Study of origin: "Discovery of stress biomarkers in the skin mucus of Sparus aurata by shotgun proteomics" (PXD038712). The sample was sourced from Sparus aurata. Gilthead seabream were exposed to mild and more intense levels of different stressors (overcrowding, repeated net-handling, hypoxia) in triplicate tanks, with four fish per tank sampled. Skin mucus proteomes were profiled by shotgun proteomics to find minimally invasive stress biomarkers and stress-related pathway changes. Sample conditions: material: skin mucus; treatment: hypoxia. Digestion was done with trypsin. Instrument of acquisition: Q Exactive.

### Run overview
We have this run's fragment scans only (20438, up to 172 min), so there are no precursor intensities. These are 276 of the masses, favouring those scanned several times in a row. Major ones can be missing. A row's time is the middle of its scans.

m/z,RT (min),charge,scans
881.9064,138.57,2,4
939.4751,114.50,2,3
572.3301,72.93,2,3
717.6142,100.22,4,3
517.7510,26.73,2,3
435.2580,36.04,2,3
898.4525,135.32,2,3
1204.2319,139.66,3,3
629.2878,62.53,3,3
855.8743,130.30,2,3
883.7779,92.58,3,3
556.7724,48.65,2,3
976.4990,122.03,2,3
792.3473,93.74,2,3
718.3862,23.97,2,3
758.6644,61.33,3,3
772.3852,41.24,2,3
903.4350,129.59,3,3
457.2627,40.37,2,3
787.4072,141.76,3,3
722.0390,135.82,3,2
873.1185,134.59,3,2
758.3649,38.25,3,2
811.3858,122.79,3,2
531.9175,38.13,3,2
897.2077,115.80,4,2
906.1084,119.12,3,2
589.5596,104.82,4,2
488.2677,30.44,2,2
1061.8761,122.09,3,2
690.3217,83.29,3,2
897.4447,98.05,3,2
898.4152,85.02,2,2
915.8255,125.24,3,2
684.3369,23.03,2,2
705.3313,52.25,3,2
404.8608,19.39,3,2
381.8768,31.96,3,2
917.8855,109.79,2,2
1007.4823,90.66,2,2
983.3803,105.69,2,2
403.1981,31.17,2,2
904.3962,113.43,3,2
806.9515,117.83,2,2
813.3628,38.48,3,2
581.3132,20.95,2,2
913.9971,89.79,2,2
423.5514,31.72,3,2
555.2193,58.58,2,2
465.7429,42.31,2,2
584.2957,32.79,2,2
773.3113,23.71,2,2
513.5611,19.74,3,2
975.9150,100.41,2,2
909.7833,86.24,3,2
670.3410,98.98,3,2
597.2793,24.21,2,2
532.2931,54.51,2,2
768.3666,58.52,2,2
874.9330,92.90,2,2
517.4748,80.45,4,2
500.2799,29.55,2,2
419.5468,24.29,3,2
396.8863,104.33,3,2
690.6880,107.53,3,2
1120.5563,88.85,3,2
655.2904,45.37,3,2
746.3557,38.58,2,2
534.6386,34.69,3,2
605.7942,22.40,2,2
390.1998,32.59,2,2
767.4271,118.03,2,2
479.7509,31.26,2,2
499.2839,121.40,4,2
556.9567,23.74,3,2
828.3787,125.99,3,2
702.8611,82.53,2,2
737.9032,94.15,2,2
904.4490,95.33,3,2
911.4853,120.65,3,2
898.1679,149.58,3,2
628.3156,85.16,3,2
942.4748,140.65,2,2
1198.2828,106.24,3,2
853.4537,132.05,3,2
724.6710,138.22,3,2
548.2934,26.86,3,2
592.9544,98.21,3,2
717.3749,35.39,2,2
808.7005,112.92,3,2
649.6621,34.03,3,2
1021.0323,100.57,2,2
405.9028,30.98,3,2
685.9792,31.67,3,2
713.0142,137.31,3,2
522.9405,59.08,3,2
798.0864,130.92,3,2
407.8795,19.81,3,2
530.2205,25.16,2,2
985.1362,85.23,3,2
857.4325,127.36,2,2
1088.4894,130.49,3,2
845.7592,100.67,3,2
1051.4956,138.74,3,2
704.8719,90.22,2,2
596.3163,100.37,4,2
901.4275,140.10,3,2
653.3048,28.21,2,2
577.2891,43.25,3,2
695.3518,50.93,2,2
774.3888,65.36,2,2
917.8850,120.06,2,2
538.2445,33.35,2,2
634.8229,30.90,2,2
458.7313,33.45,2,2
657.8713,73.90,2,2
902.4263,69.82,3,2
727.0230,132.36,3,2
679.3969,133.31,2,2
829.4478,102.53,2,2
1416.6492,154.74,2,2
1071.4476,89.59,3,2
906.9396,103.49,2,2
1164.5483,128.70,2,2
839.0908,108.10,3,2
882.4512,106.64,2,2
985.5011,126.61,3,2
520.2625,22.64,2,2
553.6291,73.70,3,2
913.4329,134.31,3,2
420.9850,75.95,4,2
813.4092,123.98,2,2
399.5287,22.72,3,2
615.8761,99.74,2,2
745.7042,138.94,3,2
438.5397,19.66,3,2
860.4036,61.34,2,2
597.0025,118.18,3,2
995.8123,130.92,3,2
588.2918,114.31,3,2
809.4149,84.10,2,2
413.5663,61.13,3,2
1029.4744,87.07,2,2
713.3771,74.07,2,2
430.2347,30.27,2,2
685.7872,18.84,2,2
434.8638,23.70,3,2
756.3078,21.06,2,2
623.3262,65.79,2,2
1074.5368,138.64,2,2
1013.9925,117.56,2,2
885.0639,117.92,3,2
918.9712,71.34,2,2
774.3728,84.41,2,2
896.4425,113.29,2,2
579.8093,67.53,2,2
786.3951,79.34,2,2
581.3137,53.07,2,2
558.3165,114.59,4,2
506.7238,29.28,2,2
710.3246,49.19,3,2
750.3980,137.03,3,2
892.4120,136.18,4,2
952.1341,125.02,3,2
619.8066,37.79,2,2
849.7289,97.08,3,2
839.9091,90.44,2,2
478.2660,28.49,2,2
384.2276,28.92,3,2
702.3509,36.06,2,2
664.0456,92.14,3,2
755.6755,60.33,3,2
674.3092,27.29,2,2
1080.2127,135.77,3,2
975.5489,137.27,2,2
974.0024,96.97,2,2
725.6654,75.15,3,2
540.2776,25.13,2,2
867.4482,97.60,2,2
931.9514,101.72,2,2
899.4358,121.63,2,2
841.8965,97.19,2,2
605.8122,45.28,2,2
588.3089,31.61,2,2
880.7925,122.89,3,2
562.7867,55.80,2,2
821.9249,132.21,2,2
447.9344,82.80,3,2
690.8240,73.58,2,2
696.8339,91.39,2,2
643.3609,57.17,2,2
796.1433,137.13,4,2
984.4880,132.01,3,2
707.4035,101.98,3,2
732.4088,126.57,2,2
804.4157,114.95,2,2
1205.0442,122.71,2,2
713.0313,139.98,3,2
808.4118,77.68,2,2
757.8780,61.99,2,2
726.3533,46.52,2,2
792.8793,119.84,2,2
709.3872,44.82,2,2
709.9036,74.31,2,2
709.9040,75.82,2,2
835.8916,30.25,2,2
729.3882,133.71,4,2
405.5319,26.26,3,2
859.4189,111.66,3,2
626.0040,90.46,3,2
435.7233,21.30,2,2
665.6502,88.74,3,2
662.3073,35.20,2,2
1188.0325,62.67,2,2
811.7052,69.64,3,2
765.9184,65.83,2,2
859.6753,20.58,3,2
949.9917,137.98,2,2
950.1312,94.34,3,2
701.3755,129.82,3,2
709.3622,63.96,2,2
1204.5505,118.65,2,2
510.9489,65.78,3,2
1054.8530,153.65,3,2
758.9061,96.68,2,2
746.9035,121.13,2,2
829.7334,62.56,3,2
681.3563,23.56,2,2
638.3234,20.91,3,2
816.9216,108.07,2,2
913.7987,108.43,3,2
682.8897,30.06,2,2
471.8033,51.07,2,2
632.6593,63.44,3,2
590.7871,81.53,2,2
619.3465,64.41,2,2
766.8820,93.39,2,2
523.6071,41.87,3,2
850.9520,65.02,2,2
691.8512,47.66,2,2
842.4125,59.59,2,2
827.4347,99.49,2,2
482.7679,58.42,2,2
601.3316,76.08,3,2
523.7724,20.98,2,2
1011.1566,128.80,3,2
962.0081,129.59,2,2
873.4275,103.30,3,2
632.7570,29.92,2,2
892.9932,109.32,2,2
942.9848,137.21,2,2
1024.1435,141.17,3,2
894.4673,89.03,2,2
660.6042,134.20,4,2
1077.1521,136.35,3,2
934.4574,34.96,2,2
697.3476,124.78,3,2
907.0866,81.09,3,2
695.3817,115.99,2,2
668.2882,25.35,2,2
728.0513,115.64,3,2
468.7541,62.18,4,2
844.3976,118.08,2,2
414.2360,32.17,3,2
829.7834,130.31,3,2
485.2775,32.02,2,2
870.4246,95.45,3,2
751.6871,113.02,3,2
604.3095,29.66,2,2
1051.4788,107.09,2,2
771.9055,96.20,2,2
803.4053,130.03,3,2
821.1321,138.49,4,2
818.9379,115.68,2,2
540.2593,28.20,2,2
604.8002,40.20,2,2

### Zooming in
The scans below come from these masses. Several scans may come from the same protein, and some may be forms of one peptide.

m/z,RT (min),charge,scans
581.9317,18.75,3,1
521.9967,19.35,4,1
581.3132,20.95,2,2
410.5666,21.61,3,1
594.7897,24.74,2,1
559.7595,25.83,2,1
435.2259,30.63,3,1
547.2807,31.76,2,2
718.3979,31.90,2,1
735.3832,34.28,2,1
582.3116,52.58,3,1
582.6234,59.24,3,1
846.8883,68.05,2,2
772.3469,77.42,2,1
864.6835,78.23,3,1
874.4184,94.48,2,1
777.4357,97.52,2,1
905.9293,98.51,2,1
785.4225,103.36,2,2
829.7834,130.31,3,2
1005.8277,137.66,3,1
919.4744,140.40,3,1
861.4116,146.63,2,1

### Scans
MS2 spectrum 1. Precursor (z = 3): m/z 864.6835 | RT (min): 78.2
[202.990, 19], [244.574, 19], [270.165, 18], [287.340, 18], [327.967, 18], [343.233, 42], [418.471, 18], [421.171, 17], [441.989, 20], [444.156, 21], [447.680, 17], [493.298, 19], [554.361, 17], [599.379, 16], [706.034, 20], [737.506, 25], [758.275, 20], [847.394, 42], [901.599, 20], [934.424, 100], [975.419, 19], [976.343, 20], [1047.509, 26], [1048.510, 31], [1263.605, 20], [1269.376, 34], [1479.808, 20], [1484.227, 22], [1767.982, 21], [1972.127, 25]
Likeliest peptide: AC[+57.0215]TEGC[+57.0215]EC[+57.0215]DEGYLLSGDTC[+57.0215]APVK
Confidence in the match: about even
Source protein: Fc gamma binding protein (FCGBP, A0A671TVG4), if the peptide is right
Labelled peaks: 343.233 y3, 847.394 y8, 934.424 y9, 1047.509 y10, 1269.376 b11, 444.156 b4-H2O, 1048.510 y10 iso1

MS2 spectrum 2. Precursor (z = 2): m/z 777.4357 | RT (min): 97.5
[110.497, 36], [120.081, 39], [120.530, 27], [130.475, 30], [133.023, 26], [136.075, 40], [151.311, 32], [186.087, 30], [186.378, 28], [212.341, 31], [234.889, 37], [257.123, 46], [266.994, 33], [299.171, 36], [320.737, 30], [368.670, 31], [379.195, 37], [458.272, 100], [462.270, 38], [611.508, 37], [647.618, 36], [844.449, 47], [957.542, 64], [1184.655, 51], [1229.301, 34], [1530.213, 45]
Likeliest peptide: GQAINLLDTAVPVSR
Confidence in the match: highly likely
Source protein: Dynamin-1-like protein (si:dkey-32e23.4, A0A671V8N8)
Labelled peaks: 458.272 y4, 844.449 y8, 957.542 y9, 1184.655 y11, 186.087 b2, 257.123 b3, 299.171 internal-AIN

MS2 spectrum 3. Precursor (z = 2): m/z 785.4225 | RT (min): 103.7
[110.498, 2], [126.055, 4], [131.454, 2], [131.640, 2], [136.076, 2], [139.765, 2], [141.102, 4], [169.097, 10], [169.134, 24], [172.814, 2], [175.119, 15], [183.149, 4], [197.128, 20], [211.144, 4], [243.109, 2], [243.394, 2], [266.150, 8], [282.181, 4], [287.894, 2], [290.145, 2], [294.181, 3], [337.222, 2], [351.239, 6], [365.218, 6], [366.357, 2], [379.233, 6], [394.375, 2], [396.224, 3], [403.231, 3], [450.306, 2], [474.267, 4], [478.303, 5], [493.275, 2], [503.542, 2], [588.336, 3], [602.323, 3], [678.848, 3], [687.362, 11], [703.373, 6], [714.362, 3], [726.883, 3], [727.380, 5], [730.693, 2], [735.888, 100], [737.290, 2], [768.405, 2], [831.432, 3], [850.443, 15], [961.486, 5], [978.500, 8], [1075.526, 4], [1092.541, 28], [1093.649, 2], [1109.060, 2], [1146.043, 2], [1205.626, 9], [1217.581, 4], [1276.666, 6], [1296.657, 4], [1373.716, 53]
Likeliest peptide: VPPAINQFTQALDR
Confidence in the match: almost certain
Source protein: 60S ribosomal protein L7a (RPL7A, A0A671W8S7)
Labelled peaks: 175.119 y1, 290.145 y2, 403.231 y3, 474.267 y4, 602.323 y5, 703.373 y6, 850.443 y7, 978.500 y8, 1092.541 y9, 1205.626 y10, 1276.666 y11, 1373.716 y12, 687.362 y12(2+), 735.888 y13(2+), 197.128 b2, 294.181 b3, 365.218 b4, 478.303 b5, 1075.526 y9-NH3, 678.848 y12-NH3(2+), 726.883 y13-H2O(2+), 727.380 y13-NH3(2+), 169.134 a2, 337.222 a4, 450.306 a5, 141.102 internal-PA-CO, 169.097 internal-PA, 243.109 internal-NQ, 266.150 internal-PPA, 282.181 internal-PAI, 379.233 internal-PPAI, 396.224 internal-PAIN, 493.275 internal-PPAIN

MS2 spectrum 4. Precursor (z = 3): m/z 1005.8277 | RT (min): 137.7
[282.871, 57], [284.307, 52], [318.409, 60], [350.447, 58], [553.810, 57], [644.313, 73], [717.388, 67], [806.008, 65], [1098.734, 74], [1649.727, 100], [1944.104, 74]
Likeliest peptide: AARDVMVEANTQEYAFNFLQQSLQNK
Confidence in the match: about even
Source protein: Myosin tail domain-containing protein (LOC115593208, A0A671VLB5), if the peptide is right
Labelled peaks: 717.388 y6, 644.313 b6, 1649.727 b15

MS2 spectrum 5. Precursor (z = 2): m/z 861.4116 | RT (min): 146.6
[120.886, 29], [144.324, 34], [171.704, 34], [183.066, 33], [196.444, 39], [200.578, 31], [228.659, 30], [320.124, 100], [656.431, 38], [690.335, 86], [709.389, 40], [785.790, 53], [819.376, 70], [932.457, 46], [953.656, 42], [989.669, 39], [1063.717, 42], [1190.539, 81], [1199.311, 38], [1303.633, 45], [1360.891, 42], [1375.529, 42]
Likeliest peptide: GFDVLEEIEAAMNQR
Confidence in the match: highly likely
Source protein: Poly [ADP-ribose] polymerase (PARP3, A0A671UE98)
Labelled peaks: 690.335 y6, 819.376 y7, 932.457 y8, 1190.539 y10, 1303.633 y11, 320.124 b3

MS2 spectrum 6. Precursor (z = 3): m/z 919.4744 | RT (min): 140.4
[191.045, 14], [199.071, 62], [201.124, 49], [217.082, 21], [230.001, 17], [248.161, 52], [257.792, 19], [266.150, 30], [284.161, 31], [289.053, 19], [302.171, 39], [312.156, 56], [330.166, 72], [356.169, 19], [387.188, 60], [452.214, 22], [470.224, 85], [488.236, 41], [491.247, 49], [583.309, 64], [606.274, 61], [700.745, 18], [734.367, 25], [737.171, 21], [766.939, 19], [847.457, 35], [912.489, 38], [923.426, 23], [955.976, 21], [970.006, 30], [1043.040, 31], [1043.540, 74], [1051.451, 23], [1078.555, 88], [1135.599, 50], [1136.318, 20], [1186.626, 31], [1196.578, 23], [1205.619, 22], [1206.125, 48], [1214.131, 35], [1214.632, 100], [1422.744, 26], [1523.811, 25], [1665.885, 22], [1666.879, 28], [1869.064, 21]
Likeliest peptide: [+42.0106]-SSLGTLAFDEYGRPFIIIKDQDTK
Confidence in the match: highly likely
Source protein: T-complex protein 1 subunit epsilon (CCT5, A0A671XH78)
Labelled peaks: 248.161 y2, 491.247 y4, 606.274 y5, 734.367 y6, 847.457 y7, 1043.040 y17(2+), 1078.555 y18(2+), 1214.131 y21(2+), 217.082 b2, 330.166 b3, 387.188 b4, 488.236 b5, 1205.619 y21-NH3(2+), 199.071 b2-H2O, 312.156 b3-H2O, 470.224 b5-H2O, 583.309 b6-H2O, 302.171 a3, 201.124 internal-SL, 1043.540 y17(2+) iso1, 1206.125 y21-NH3(2+) iso1

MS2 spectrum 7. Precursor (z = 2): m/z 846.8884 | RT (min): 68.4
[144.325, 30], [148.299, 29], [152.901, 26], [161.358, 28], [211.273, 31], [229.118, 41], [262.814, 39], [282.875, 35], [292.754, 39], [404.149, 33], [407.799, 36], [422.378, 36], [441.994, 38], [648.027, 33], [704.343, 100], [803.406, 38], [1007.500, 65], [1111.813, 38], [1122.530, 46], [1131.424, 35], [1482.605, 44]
Likeliest peptide: IDNNNDGFVAEDELK
Confidence in the match: highly likely
Source protein: Calumenin a (CALU, A0A671UDV4)
Labelled peaks: 704.343 y6, 803.406 y7, 1007.500 y9, 1122.530 y10, 229.118 b2

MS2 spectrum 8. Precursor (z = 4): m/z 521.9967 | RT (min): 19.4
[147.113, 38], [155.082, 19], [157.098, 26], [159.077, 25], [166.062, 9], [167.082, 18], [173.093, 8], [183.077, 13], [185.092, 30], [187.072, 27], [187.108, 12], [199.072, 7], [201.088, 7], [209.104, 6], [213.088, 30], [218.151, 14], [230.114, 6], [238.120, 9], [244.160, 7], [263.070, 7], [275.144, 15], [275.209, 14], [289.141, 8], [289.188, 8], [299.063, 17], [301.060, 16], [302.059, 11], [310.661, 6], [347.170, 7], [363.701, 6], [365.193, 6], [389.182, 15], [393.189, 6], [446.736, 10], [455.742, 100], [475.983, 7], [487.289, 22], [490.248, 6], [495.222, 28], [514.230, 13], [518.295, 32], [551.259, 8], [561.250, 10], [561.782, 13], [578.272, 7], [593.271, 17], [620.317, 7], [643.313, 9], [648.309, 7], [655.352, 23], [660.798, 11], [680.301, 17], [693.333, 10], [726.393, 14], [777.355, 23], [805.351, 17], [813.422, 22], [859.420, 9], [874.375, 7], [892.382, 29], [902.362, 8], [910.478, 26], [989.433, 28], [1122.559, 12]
Likeliest peptide: ADPSGPTHAEPDPSAHTQAAK
Confidence in the match: almost certain
Source protein: ASPSCR1 tether for SLC2A4, UBX domain containing (aspscr1, A0A671TLF3)
Labelled peaks: 147.113 y1, 218.151 y2, 289.188 y3, 518.295 y5, 655.352 y6, 726.393 y7, 363.701 y7(2+), 813.422 y8, 910.478 y9, 455.742 y9(2+), 1122.559 y11, 561.782 y11(2+), 187.072 b2, 680.301 b14(2+), 446.736 y9-H2O(2+), 159.077 a2, 393.189 internal-GPTH

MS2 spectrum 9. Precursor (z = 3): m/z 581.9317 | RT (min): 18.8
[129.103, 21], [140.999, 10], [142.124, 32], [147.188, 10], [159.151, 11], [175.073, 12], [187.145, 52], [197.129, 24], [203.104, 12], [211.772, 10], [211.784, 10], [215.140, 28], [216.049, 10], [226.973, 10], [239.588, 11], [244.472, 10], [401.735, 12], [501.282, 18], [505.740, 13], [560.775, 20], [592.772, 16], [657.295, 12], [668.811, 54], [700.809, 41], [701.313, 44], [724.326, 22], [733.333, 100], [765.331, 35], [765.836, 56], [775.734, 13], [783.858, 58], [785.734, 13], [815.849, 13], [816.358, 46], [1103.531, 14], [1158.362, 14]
Likeliest peptide: ITESESSSSRDVSGM[+15.9949]R
Confidence in the match: highly likely
Source protein: Lamin A (LMNA, A0A671W445)
Labelled peaks: 505.740 y9(2+), 592.772 y11(2+), 657.295 y12(2+), 700.809 y13(2+), 765.331 y14(2+), 815.849 y15(2+), 215.140 b2, 501.282 y5-CH4SO, 560.775 y11-CH4SO(2+), 668.811 y13-CH4SO(2+), 733.333 y14-CH4SO(2+), 783.858 y15-CH4SO(2+), 197.129 b2-H2O, 187.145 a2, 701.313 y13(2+) iso1, 765.836 y14(2+) iso1

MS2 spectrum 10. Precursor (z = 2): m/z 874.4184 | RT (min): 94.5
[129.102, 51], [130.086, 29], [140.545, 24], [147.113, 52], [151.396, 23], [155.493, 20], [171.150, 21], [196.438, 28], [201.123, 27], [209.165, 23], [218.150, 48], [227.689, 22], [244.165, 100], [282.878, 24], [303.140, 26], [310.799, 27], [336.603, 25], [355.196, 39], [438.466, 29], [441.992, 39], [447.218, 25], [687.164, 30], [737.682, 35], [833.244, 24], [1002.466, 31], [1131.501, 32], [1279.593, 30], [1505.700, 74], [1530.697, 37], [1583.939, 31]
Likeliest peptide: GDYYRYLAEVAGGDAK
Confidence in the match: highly likely
Source protein: 14-3-3 domain-containing protein (ywhaq, A0A671YNB7)
Labelled peaks: 147.113 y1, 218.150 y2, 447.218 y5, 1002.466 b8, 1131.501 b9, 129.102 y1-H2O, 130.086 y1-NH3, 201.123 y2-NH3

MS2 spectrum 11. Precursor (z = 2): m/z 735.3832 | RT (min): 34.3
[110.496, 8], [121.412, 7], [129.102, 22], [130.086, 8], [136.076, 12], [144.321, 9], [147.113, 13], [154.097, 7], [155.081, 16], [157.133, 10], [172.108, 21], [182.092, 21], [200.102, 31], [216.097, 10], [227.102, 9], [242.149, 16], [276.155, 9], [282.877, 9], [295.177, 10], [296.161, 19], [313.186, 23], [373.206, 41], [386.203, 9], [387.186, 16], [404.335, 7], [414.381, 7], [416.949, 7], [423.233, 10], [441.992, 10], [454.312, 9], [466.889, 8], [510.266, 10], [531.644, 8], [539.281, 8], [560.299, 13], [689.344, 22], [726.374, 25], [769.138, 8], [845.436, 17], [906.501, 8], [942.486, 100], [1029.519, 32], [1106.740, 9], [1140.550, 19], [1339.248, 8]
Likeliest peptide: QAIQSPGVEGVQEK
Confidence in the match: almost certain
Source protein: Family with sequence similarity 49 member Ba (LOC115572486, A0A671USI8)
Labelled peaks: 147.113 y1, 276.155 y2, 560.299 y5, 689.344 y6, 845.436 y8, 942.486 y9, 1029.519 y10, 200.102 b2, 313.186 b3, 129.102 y1-H2O, 130.086 y1-NH3, 386.203 y3-H2O, 387.186 y3-NH3, 1140.550 y11-NH3, 182.092 b2-H2O, 295.177 b3-H2O, 296.161 b3-NH3, 423.233 b4-H2O, 510.266 b5-H2O, 172.108 a2, 726.374 precursor-H2O(2+), 155.081 internal-PG, 216.097 internal-QS, 242.149 internal-IQ, 539.281 internal-PGVEGV

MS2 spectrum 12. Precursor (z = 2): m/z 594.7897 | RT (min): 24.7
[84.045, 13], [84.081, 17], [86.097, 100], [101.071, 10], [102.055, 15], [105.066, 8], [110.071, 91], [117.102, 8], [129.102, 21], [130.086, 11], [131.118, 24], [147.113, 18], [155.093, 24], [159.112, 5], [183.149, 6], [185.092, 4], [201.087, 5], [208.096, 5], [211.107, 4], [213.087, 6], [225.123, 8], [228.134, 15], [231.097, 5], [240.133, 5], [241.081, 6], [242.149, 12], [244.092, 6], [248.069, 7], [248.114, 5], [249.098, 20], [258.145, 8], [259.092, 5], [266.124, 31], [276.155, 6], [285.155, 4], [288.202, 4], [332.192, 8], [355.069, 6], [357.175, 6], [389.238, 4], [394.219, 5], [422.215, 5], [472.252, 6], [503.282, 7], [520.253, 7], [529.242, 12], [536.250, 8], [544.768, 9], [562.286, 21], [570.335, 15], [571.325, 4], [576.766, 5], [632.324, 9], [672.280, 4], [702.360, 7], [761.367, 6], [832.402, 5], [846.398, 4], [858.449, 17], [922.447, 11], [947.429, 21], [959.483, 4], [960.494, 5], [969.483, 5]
Likeliest peptide: IQDAEENLEK
Confidence in the match: almost certain
Source protein: Myosin tail domain-containing protein (LOC115593208, A0A671VLB5)
Labelled peaks: 147.113 y1, 276.155 y2, 389.238 y3, 503.282 y4, 632.324 y5, 761.367 y6, 832.402 y7, 947.429 y8, 242.149 b2, 357.175 b3, 129.102 y1-H2O, 130.086 y1-NH3, 258.145 y2-H2O, 529.242 y9-H2O(2+), 225.123 b2-NH3, 84.045 immonium E-H2O, 84.081 immonium K-NH3, 86.097 immonium L/I, 101.071 immonium Q, 102.055 immonium E

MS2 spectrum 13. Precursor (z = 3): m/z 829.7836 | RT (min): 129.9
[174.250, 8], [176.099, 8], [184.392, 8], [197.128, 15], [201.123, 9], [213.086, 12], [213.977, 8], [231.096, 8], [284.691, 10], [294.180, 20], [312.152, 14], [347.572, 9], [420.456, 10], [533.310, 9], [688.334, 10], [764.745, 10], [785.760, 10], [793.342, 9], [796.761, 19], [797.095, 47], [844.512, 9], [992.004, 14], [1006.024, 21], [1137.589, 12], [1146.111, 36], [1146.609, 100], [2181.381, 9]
Against scan 3, this peptide measures about 917.50 Da heavier. Shared peaks include that scan's b2 and b3. Shifted by that mass, divided by the ion's charge: scan 3's y12(2+) to 1146.111 (y20(2+) here).
Likeliest peptide: VPPAINQFTQALDRQTATQLFK
Confidence in the match: about even
Source protein: 60S ribosomal protein L7a (RPL7A, A0A671W8S7), if the peptide is right
Labelled peaks: 1146.111 y20(2+), 796.761 y21(3+), 197.128 b2, 294.180 b3, 1137.589 y20-NH3(2+), 797.095 y21(3+) iso1

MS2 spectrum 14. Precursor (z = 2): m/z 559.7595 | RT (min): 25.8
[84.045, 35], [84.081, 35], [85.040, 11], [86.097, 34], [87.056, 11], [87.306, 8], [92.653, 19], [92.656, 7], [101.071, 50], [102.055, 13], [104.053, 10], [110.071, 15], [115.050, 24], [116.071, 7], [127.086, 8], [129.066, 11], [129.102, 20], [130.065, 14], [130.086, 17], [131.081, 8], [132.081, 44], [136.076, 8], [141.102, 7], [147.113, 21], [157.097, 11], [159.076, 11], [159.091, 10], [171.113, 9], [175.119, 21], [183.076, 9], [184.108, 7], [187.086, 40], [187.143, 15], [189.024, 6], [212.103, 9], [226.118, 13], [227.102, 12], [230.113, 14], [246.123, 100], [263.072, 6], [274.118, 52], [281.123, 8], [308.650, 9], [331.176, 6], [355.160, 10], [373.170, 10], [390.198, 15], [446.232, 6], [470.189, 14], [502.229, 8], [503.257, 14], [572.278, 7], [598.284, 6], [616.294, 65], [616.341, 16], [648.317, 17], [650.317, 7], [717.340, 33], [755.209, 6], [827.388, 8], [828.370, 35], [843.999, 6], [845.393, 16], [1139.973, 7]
Likeliest peptide: SWQTPEQDK
Confidence in the match: almost certain
Source protein: Fc gamma binding protein (FCGBP, A0A671TVG4)
Labelled peaks: 147.113 y1, 390.198 y3, 616.294 y5, 308.650 y5(2+), 717.340 y6, 845.393 y7, 274.118 b2, 129.102 y1-H2O, 130.086 y1-NH3, 373.170 y3-NH3, 598.284 y5-H2O, 827.388 y7-H2O, 828.370 y7-NH3, 246.123 a2, 355.160 internal-PEQ, 470.189 internal-PEQD, 84.045 immonium E-H2O, 84.081 immonium K-NH3, 101.071 immonium Q, 102.055 immonium E, 159.091 immonium W

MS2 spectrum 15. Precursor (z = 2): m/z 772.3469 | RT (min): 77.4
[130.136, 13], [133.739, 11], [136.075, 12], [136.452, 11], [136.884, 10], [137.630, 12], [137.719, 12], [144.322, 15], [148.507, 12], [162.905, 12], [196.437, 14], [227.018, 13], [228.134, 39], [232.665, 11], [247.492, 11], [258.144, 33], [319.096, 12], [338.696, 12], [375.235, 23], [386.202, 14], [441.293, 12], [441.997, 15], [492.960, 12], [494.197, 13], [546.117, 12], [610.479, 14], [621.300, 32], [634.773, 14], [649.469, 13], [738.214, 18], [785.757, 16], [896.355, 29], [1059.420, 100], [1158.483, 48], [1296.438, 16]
Likeliest peptide: SAVQVYC[+57.0215]DMDSLR
Confidence in the match: almost certain
Source protein: a variant or close relative of Microfibril-associated glycoprotein 4-like (LOC115578174, A0A671WQ34)
Labelled peaks: 375.235 y3, 621.300 y5, 896.355 y7, 1059.420 y8, 1158.483 y9, 258.144 b3, 386.202 b4, 634.773 y10-H2O(2+), 228.134 internal-VQ, 136.075 immonium Y

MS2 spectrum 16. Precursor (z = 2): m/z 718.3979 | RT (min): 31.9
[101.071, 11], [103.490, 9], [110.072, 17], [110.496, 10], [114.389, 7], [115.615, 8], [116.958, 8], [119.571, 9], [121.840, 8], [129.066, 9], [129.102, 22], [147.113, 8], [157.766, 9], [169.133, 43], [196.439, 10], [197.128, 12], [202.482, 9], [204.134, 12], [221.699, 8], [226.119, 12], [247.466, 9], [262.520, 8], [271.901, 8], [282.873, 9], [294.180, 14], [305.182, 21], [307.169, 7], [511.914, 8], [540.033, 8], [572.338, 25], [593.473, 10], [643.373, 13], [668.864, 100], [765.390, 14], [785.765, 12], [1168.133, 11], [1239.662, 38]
Likeliest peptide: VPPVGSQQAPAVTGK
Confidence in the match: almost certain
Source protein: Ribosome binding protein 1a (RRBP1, A0A671YV38)
Labelled peaks: 147.113 y1, 204.134 y2, 305.182 y3, 572.338 y6, 643.373 y7, 1239.662 y13, 668.864 y14(2+), 197.128 b2, 294.180 b3, 129.102 y1-H2O, 169.133 a2, 101.071 immonium Q

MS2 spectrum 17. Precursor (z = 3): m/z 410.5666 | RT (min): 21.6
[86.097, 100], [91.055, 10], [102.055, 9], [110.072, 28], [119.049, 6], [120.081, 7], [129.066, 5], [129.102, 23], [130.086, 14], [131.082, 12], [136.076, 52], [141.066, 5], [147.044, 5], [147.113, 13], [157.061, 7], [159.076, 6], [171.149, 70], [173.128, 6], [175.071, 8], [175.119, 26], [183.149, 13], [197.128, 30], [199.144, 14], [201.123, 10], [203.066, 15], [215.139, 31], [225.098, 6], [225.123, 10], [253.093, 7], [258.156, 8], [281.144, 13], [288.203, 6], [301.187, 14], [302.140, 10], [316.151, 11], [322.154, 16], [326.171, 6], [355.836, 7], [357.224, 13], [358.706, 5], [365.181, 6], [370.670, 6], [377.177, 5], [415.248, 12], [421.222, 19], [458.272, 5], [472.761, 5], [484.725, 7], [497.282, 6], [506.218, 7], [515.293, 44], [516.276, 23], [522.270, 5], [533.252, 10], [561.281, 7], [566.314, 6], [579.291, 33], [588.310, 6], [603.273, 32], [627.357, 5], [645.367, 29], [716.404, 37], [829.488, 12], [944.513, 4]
Likeliest peptide: VVSDLASRTPGK
Confidence in the match: almost certain
Source protein: T-complex protein 1 subunit beta (CCT2, A0A671W8P1)
Labelled peaks: 147.113 y1, 301.187 y3, 645.367 y6, 716.404 y7, 358.706 y7(2+), 829.488 y8, 415.248 y8(2+), 944.513 y9, 472.761 y9(2+), 516.276 y10(2+), 199.144 b2, 129.102 y1-H2O, 130.086 y1-NH3, 627.357 y6-H2O, 171.149 a2, 316.151 internal-SDL, 86.097 immonium L/I

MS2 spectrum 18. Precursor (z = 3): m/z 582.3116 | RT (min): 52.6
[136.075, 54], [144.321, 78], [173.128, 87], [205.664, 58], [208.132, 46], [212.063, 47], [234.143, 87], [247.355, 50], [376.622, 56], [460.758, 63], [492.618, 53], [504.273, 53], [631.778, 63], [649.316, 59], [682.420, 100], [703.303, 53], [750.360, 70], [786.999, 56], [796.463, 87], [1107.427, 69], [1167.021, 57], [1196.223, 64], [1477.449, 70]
Likeliest peptide: ILRDALNQATSQAESK
Confidence in the match: highly likely
Source protein: Ribosome binding protein 1a (RRBP1, A0A671YV38)
Labelled peaks: 234.143 y2, 649.316 y6, 750.360 y7, 682.420 b6, 796.463 b7

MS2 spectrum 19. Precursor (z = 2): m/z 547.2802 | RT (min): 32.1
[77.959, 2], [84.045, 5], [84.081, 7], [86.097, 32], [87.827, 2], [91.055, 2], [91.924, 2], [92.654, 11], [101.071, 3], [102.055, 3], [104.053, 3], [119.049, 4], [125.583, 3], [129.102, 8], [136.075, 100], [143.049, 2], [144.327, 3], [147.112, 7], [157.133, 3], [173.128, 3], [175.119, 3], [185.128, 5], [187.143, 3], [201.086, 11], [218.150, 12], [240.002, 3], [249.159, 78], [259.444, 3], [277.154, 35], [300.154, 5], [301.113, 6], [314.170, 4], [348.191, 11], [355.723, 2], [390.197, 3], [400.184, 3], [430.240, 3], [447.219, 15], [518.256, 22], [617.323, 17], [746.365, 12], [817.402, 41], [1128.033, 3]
Against scan 10, this peptide measures about 654.28 Da lighter. Shared peaks include scan 10's y1, y2 and y5. Shifted by that mass: scan 10's b8 to 348.191 (b3 here).
Likeliest peptide: YLAEVAGGDAK
Confidence in the match: almost certain
Source protein: 14-3-3 domain-containing protein (ywhaq, A0A671YNB7)
Labelled peaks: 147.112 y1, 218.150 y2, 390.197 y4, 447.219 y5, 518.256 y6, 617.323 y7, 746.365 y8, 817.402 y9, 277.154 b2, 348.191 b3, 129.102 y1-H2O, 249.159 a2, 157.133 internal-LA-CO, 185.128 internal-LA, 201.086 internal-AE, 300.154 internal-AEV, 301.113 internal-AGGD, 314.170 internal-LAE, 84.045 immonium E-H2O, 84.081 immonium K-NH3, 86.097 immonium L/I, 102.055 immonium E, 136.075 immonium Y

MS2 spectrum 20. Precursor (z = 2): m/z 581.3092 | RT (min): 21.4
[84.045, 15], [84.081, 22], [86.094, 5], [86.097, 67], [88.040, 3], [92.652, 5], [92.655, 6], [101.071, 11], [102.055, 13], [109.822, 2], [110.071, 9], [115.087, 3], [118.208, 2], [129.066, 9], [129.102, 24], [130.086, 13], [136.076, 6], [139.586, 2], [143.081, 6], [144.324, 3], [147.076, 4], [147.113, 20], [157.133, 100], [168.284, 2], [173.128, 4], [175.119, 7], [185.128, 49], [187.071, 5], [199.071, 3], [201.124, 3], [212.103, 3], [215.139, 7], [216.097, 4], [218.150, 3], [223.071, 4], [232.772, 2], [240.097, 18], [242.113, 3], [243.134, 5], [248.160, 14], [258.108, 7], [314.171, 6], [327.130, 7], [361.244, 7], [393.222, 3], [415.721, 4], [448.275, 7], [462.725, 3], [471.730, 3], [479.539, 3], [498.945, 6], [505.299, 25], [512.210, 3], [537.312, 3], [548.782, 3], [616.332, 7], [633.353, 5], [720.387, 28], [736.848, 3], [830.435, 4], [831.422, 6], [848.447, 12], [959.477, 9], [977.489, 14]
Likeliest peptide: ALEQSQGSLTK
Confidence in the match: almost certain
Source protein: Early endosome antigen 1 (EEA1, A0A671X967)
Labelled peaks: 147.113 y1, 248.160 y2, 361.244 y3, 448.275 y4, 505.299 y5, 633.353 y6, 720.387 y7, 848.447 y8, 977.489 y9, 185.128 b2, 314.171 b3, 129.102 y1-H2O, 130.086 y1-NH3, 616.332 y6-NH3, 830.435 y8-H2O, 831.422 y8-NH3, 415.721 y8-H2O(2+), 959.477 y9-H2O, 157.133 a2, 173.128 internal-SL-CO, 201.124 internal-SL, 215.139 internal-LT, 216.097 internal-QS, 240.097 internal-EQ-H2O, 243.134 internal-LE, 258.108 internal-EQ, 84.045 immonium E-H2O, 84.081 immonium K-NH3, 86.097 immonium L/I, 101.071 immonium Q, 102.055 immonium E

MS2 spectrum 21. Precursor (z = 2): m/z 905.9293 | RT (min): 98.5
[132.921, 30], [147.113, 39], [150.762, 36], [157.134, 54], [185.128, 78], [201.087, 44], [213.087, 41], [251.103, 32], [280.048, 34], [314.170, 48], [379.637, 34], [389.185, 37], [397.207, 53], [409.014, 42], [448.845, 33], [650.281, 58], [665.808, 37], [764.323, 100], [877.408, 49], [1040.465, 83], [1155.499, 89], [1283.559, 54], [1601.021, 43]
Likeliest peptide: IAETLQDYINNEEMK
Confidence in the match: almost certain
Source protein: Vitellogenin domain-containing protein (apobb.1, A0A671W5I3)
Labelled peaks: 147.113 y1, 650.281 y5, 764.323 y6, 877.408 y7, 1040.465 y8, 1155.499 y9, 1283.559 y10, 185.128 b2, 314.170 b3, 389.185 y3-H2O, 397.207 b4-H2O, 157.134 a2, 201.087 internal-AE

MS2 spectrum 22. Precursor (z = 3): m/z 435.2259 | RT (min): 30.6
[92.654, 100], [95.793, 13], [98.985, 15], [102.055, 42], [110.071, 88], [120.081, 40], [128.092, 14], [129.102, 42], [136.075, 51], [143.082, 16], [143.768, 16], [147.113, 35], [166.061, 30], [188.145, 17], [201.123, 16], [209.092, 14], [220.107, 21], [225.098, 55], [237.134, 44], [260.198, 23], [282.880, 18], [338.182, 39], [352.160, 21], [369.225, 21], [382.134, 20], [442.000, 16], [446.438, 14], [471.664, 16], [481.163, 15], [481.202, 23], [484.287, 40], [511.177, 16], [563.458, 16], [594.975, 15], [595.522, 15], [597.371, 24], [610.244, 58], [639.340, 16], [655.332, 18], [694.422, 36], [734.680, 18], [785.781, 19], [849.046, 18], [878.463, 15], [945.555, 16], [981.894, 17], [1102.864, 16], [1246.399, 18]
Likeliest peptide: VHDEEPLSHLK
Confidence in the match: almost certain
Source protein: Calumenin a (CALU, A0A671UDV4)
Labelled peaks: 147.113 y1, 260.198 y2, 484.287 y4, 597.371 y5, 694.422 y6, 237.134 b2, 352.160 b3, 481.202 b4, 610.244 b5, 129.102 y1-H2O, 338.182 internal-LSH, 382.134 internal-HDE, 511.177 internal-HDEE, 102.055 immonium E, 110.071 immonium H

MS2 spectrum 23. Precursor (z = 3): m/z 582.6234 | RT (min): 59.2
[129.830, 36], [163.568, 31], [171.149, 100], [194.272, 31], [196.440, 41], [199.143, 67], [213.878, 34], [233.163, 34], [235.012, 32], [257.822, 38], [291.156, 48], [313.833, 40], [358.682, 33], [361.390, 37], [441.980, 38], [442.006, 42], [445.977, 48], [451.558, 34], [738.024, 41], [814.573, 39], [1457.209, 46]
Likeliest peptide: no confident match

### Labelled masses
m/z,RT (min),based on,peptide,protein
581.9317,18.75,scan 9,ITESESSSSRDVSGM[+15.9949]R,LMNA
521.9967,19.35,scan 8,ADPSGPTHAEPDPSAHTQAAK,aspscr1
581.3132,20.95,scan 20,ALEQSQGSLTK,EEA1
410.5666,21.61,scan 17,VVSDLASRTPGK,CCT2
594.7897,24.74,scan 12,IQDAEENLEK,Myosin tail domain-containing protein (A0A671VLB5)
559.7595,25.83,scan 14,SWQTPEQDK,FCGBP
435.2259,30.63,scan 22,VHDEEPLSHLK,CALU
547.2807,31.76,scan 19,YLAEVAGGDAK,ywhaq
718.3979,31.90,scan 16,VPPVGSQQAPAVTGK,RRBP1
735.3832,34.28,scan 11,QAIQSPGVEGVQEK,Family with sequence similarity 49 member Ba (A0A671USI8)
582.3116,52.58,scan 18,ILRDALNQATSQAESK,RRBP1
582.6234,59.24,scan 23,no label,-
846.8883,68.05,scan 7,IDNNNDGFVAEDELK,CALU
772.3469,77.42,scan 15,SAVQVYC[+57.0215]DMDSLR,a variant or close relative of Microfibril-associated glycoprotein 4-like (A0A671WQ34)
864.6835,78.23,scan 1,AC[+57.0215]TEGC[+57.0215]EC[+57.0215]DEGYLLSGDTC[+57.0215]APVK (uncertain),"FCGBP, if the peptide is right"
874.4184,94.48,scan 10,GDYYRYLAEVAGGDAK,ywhaq
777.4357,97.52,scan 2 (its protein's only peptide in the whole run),GQAINLLDTAVPVSR,si:dkey-32e23.4 (rests on one peptide)
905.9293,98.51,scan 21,IAETLQDYINNEEMK,apobb.1
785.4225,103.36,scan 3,VPPAINQFTQALDR,RPL7A
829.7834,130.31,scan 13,VPPAINQFTQALDRQTATQLFK (uncertain),"RPL7A, if the peptide is right"
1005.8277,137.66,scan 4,AARDVMVEANTQEYAFNFLQQSLQNK (uncertain),"Myosin tail domain-containing protein (A0A671VLB5), if the peptide is right"
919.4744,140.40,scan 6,[+42.0106]-SSLGTLAFDEYGRPFIIIKDQDTK,CCT5
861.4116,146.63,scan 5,GFDVLEEIEAAMNQR,PARP3

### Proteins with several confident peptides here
- Scans 7 and 22: 2 peptides of Calumenin a (CALU, A0A671UDV4). These scans cover residues 28-38 and 80-94 of its 315 residues.
- Scans 10 and 19: 2 peptides of 14-3-3 domain-containing protein (ywhaq, A0A671YNB7). These scans cover residues 141-156 of its 267 residues.
- Scans 16 and 18: 2 peptides of Ribosome binding protein 1a (RRBP1, A0A671YV38). These scans cover residues 271-285 and 469-484 of its 1092 residues.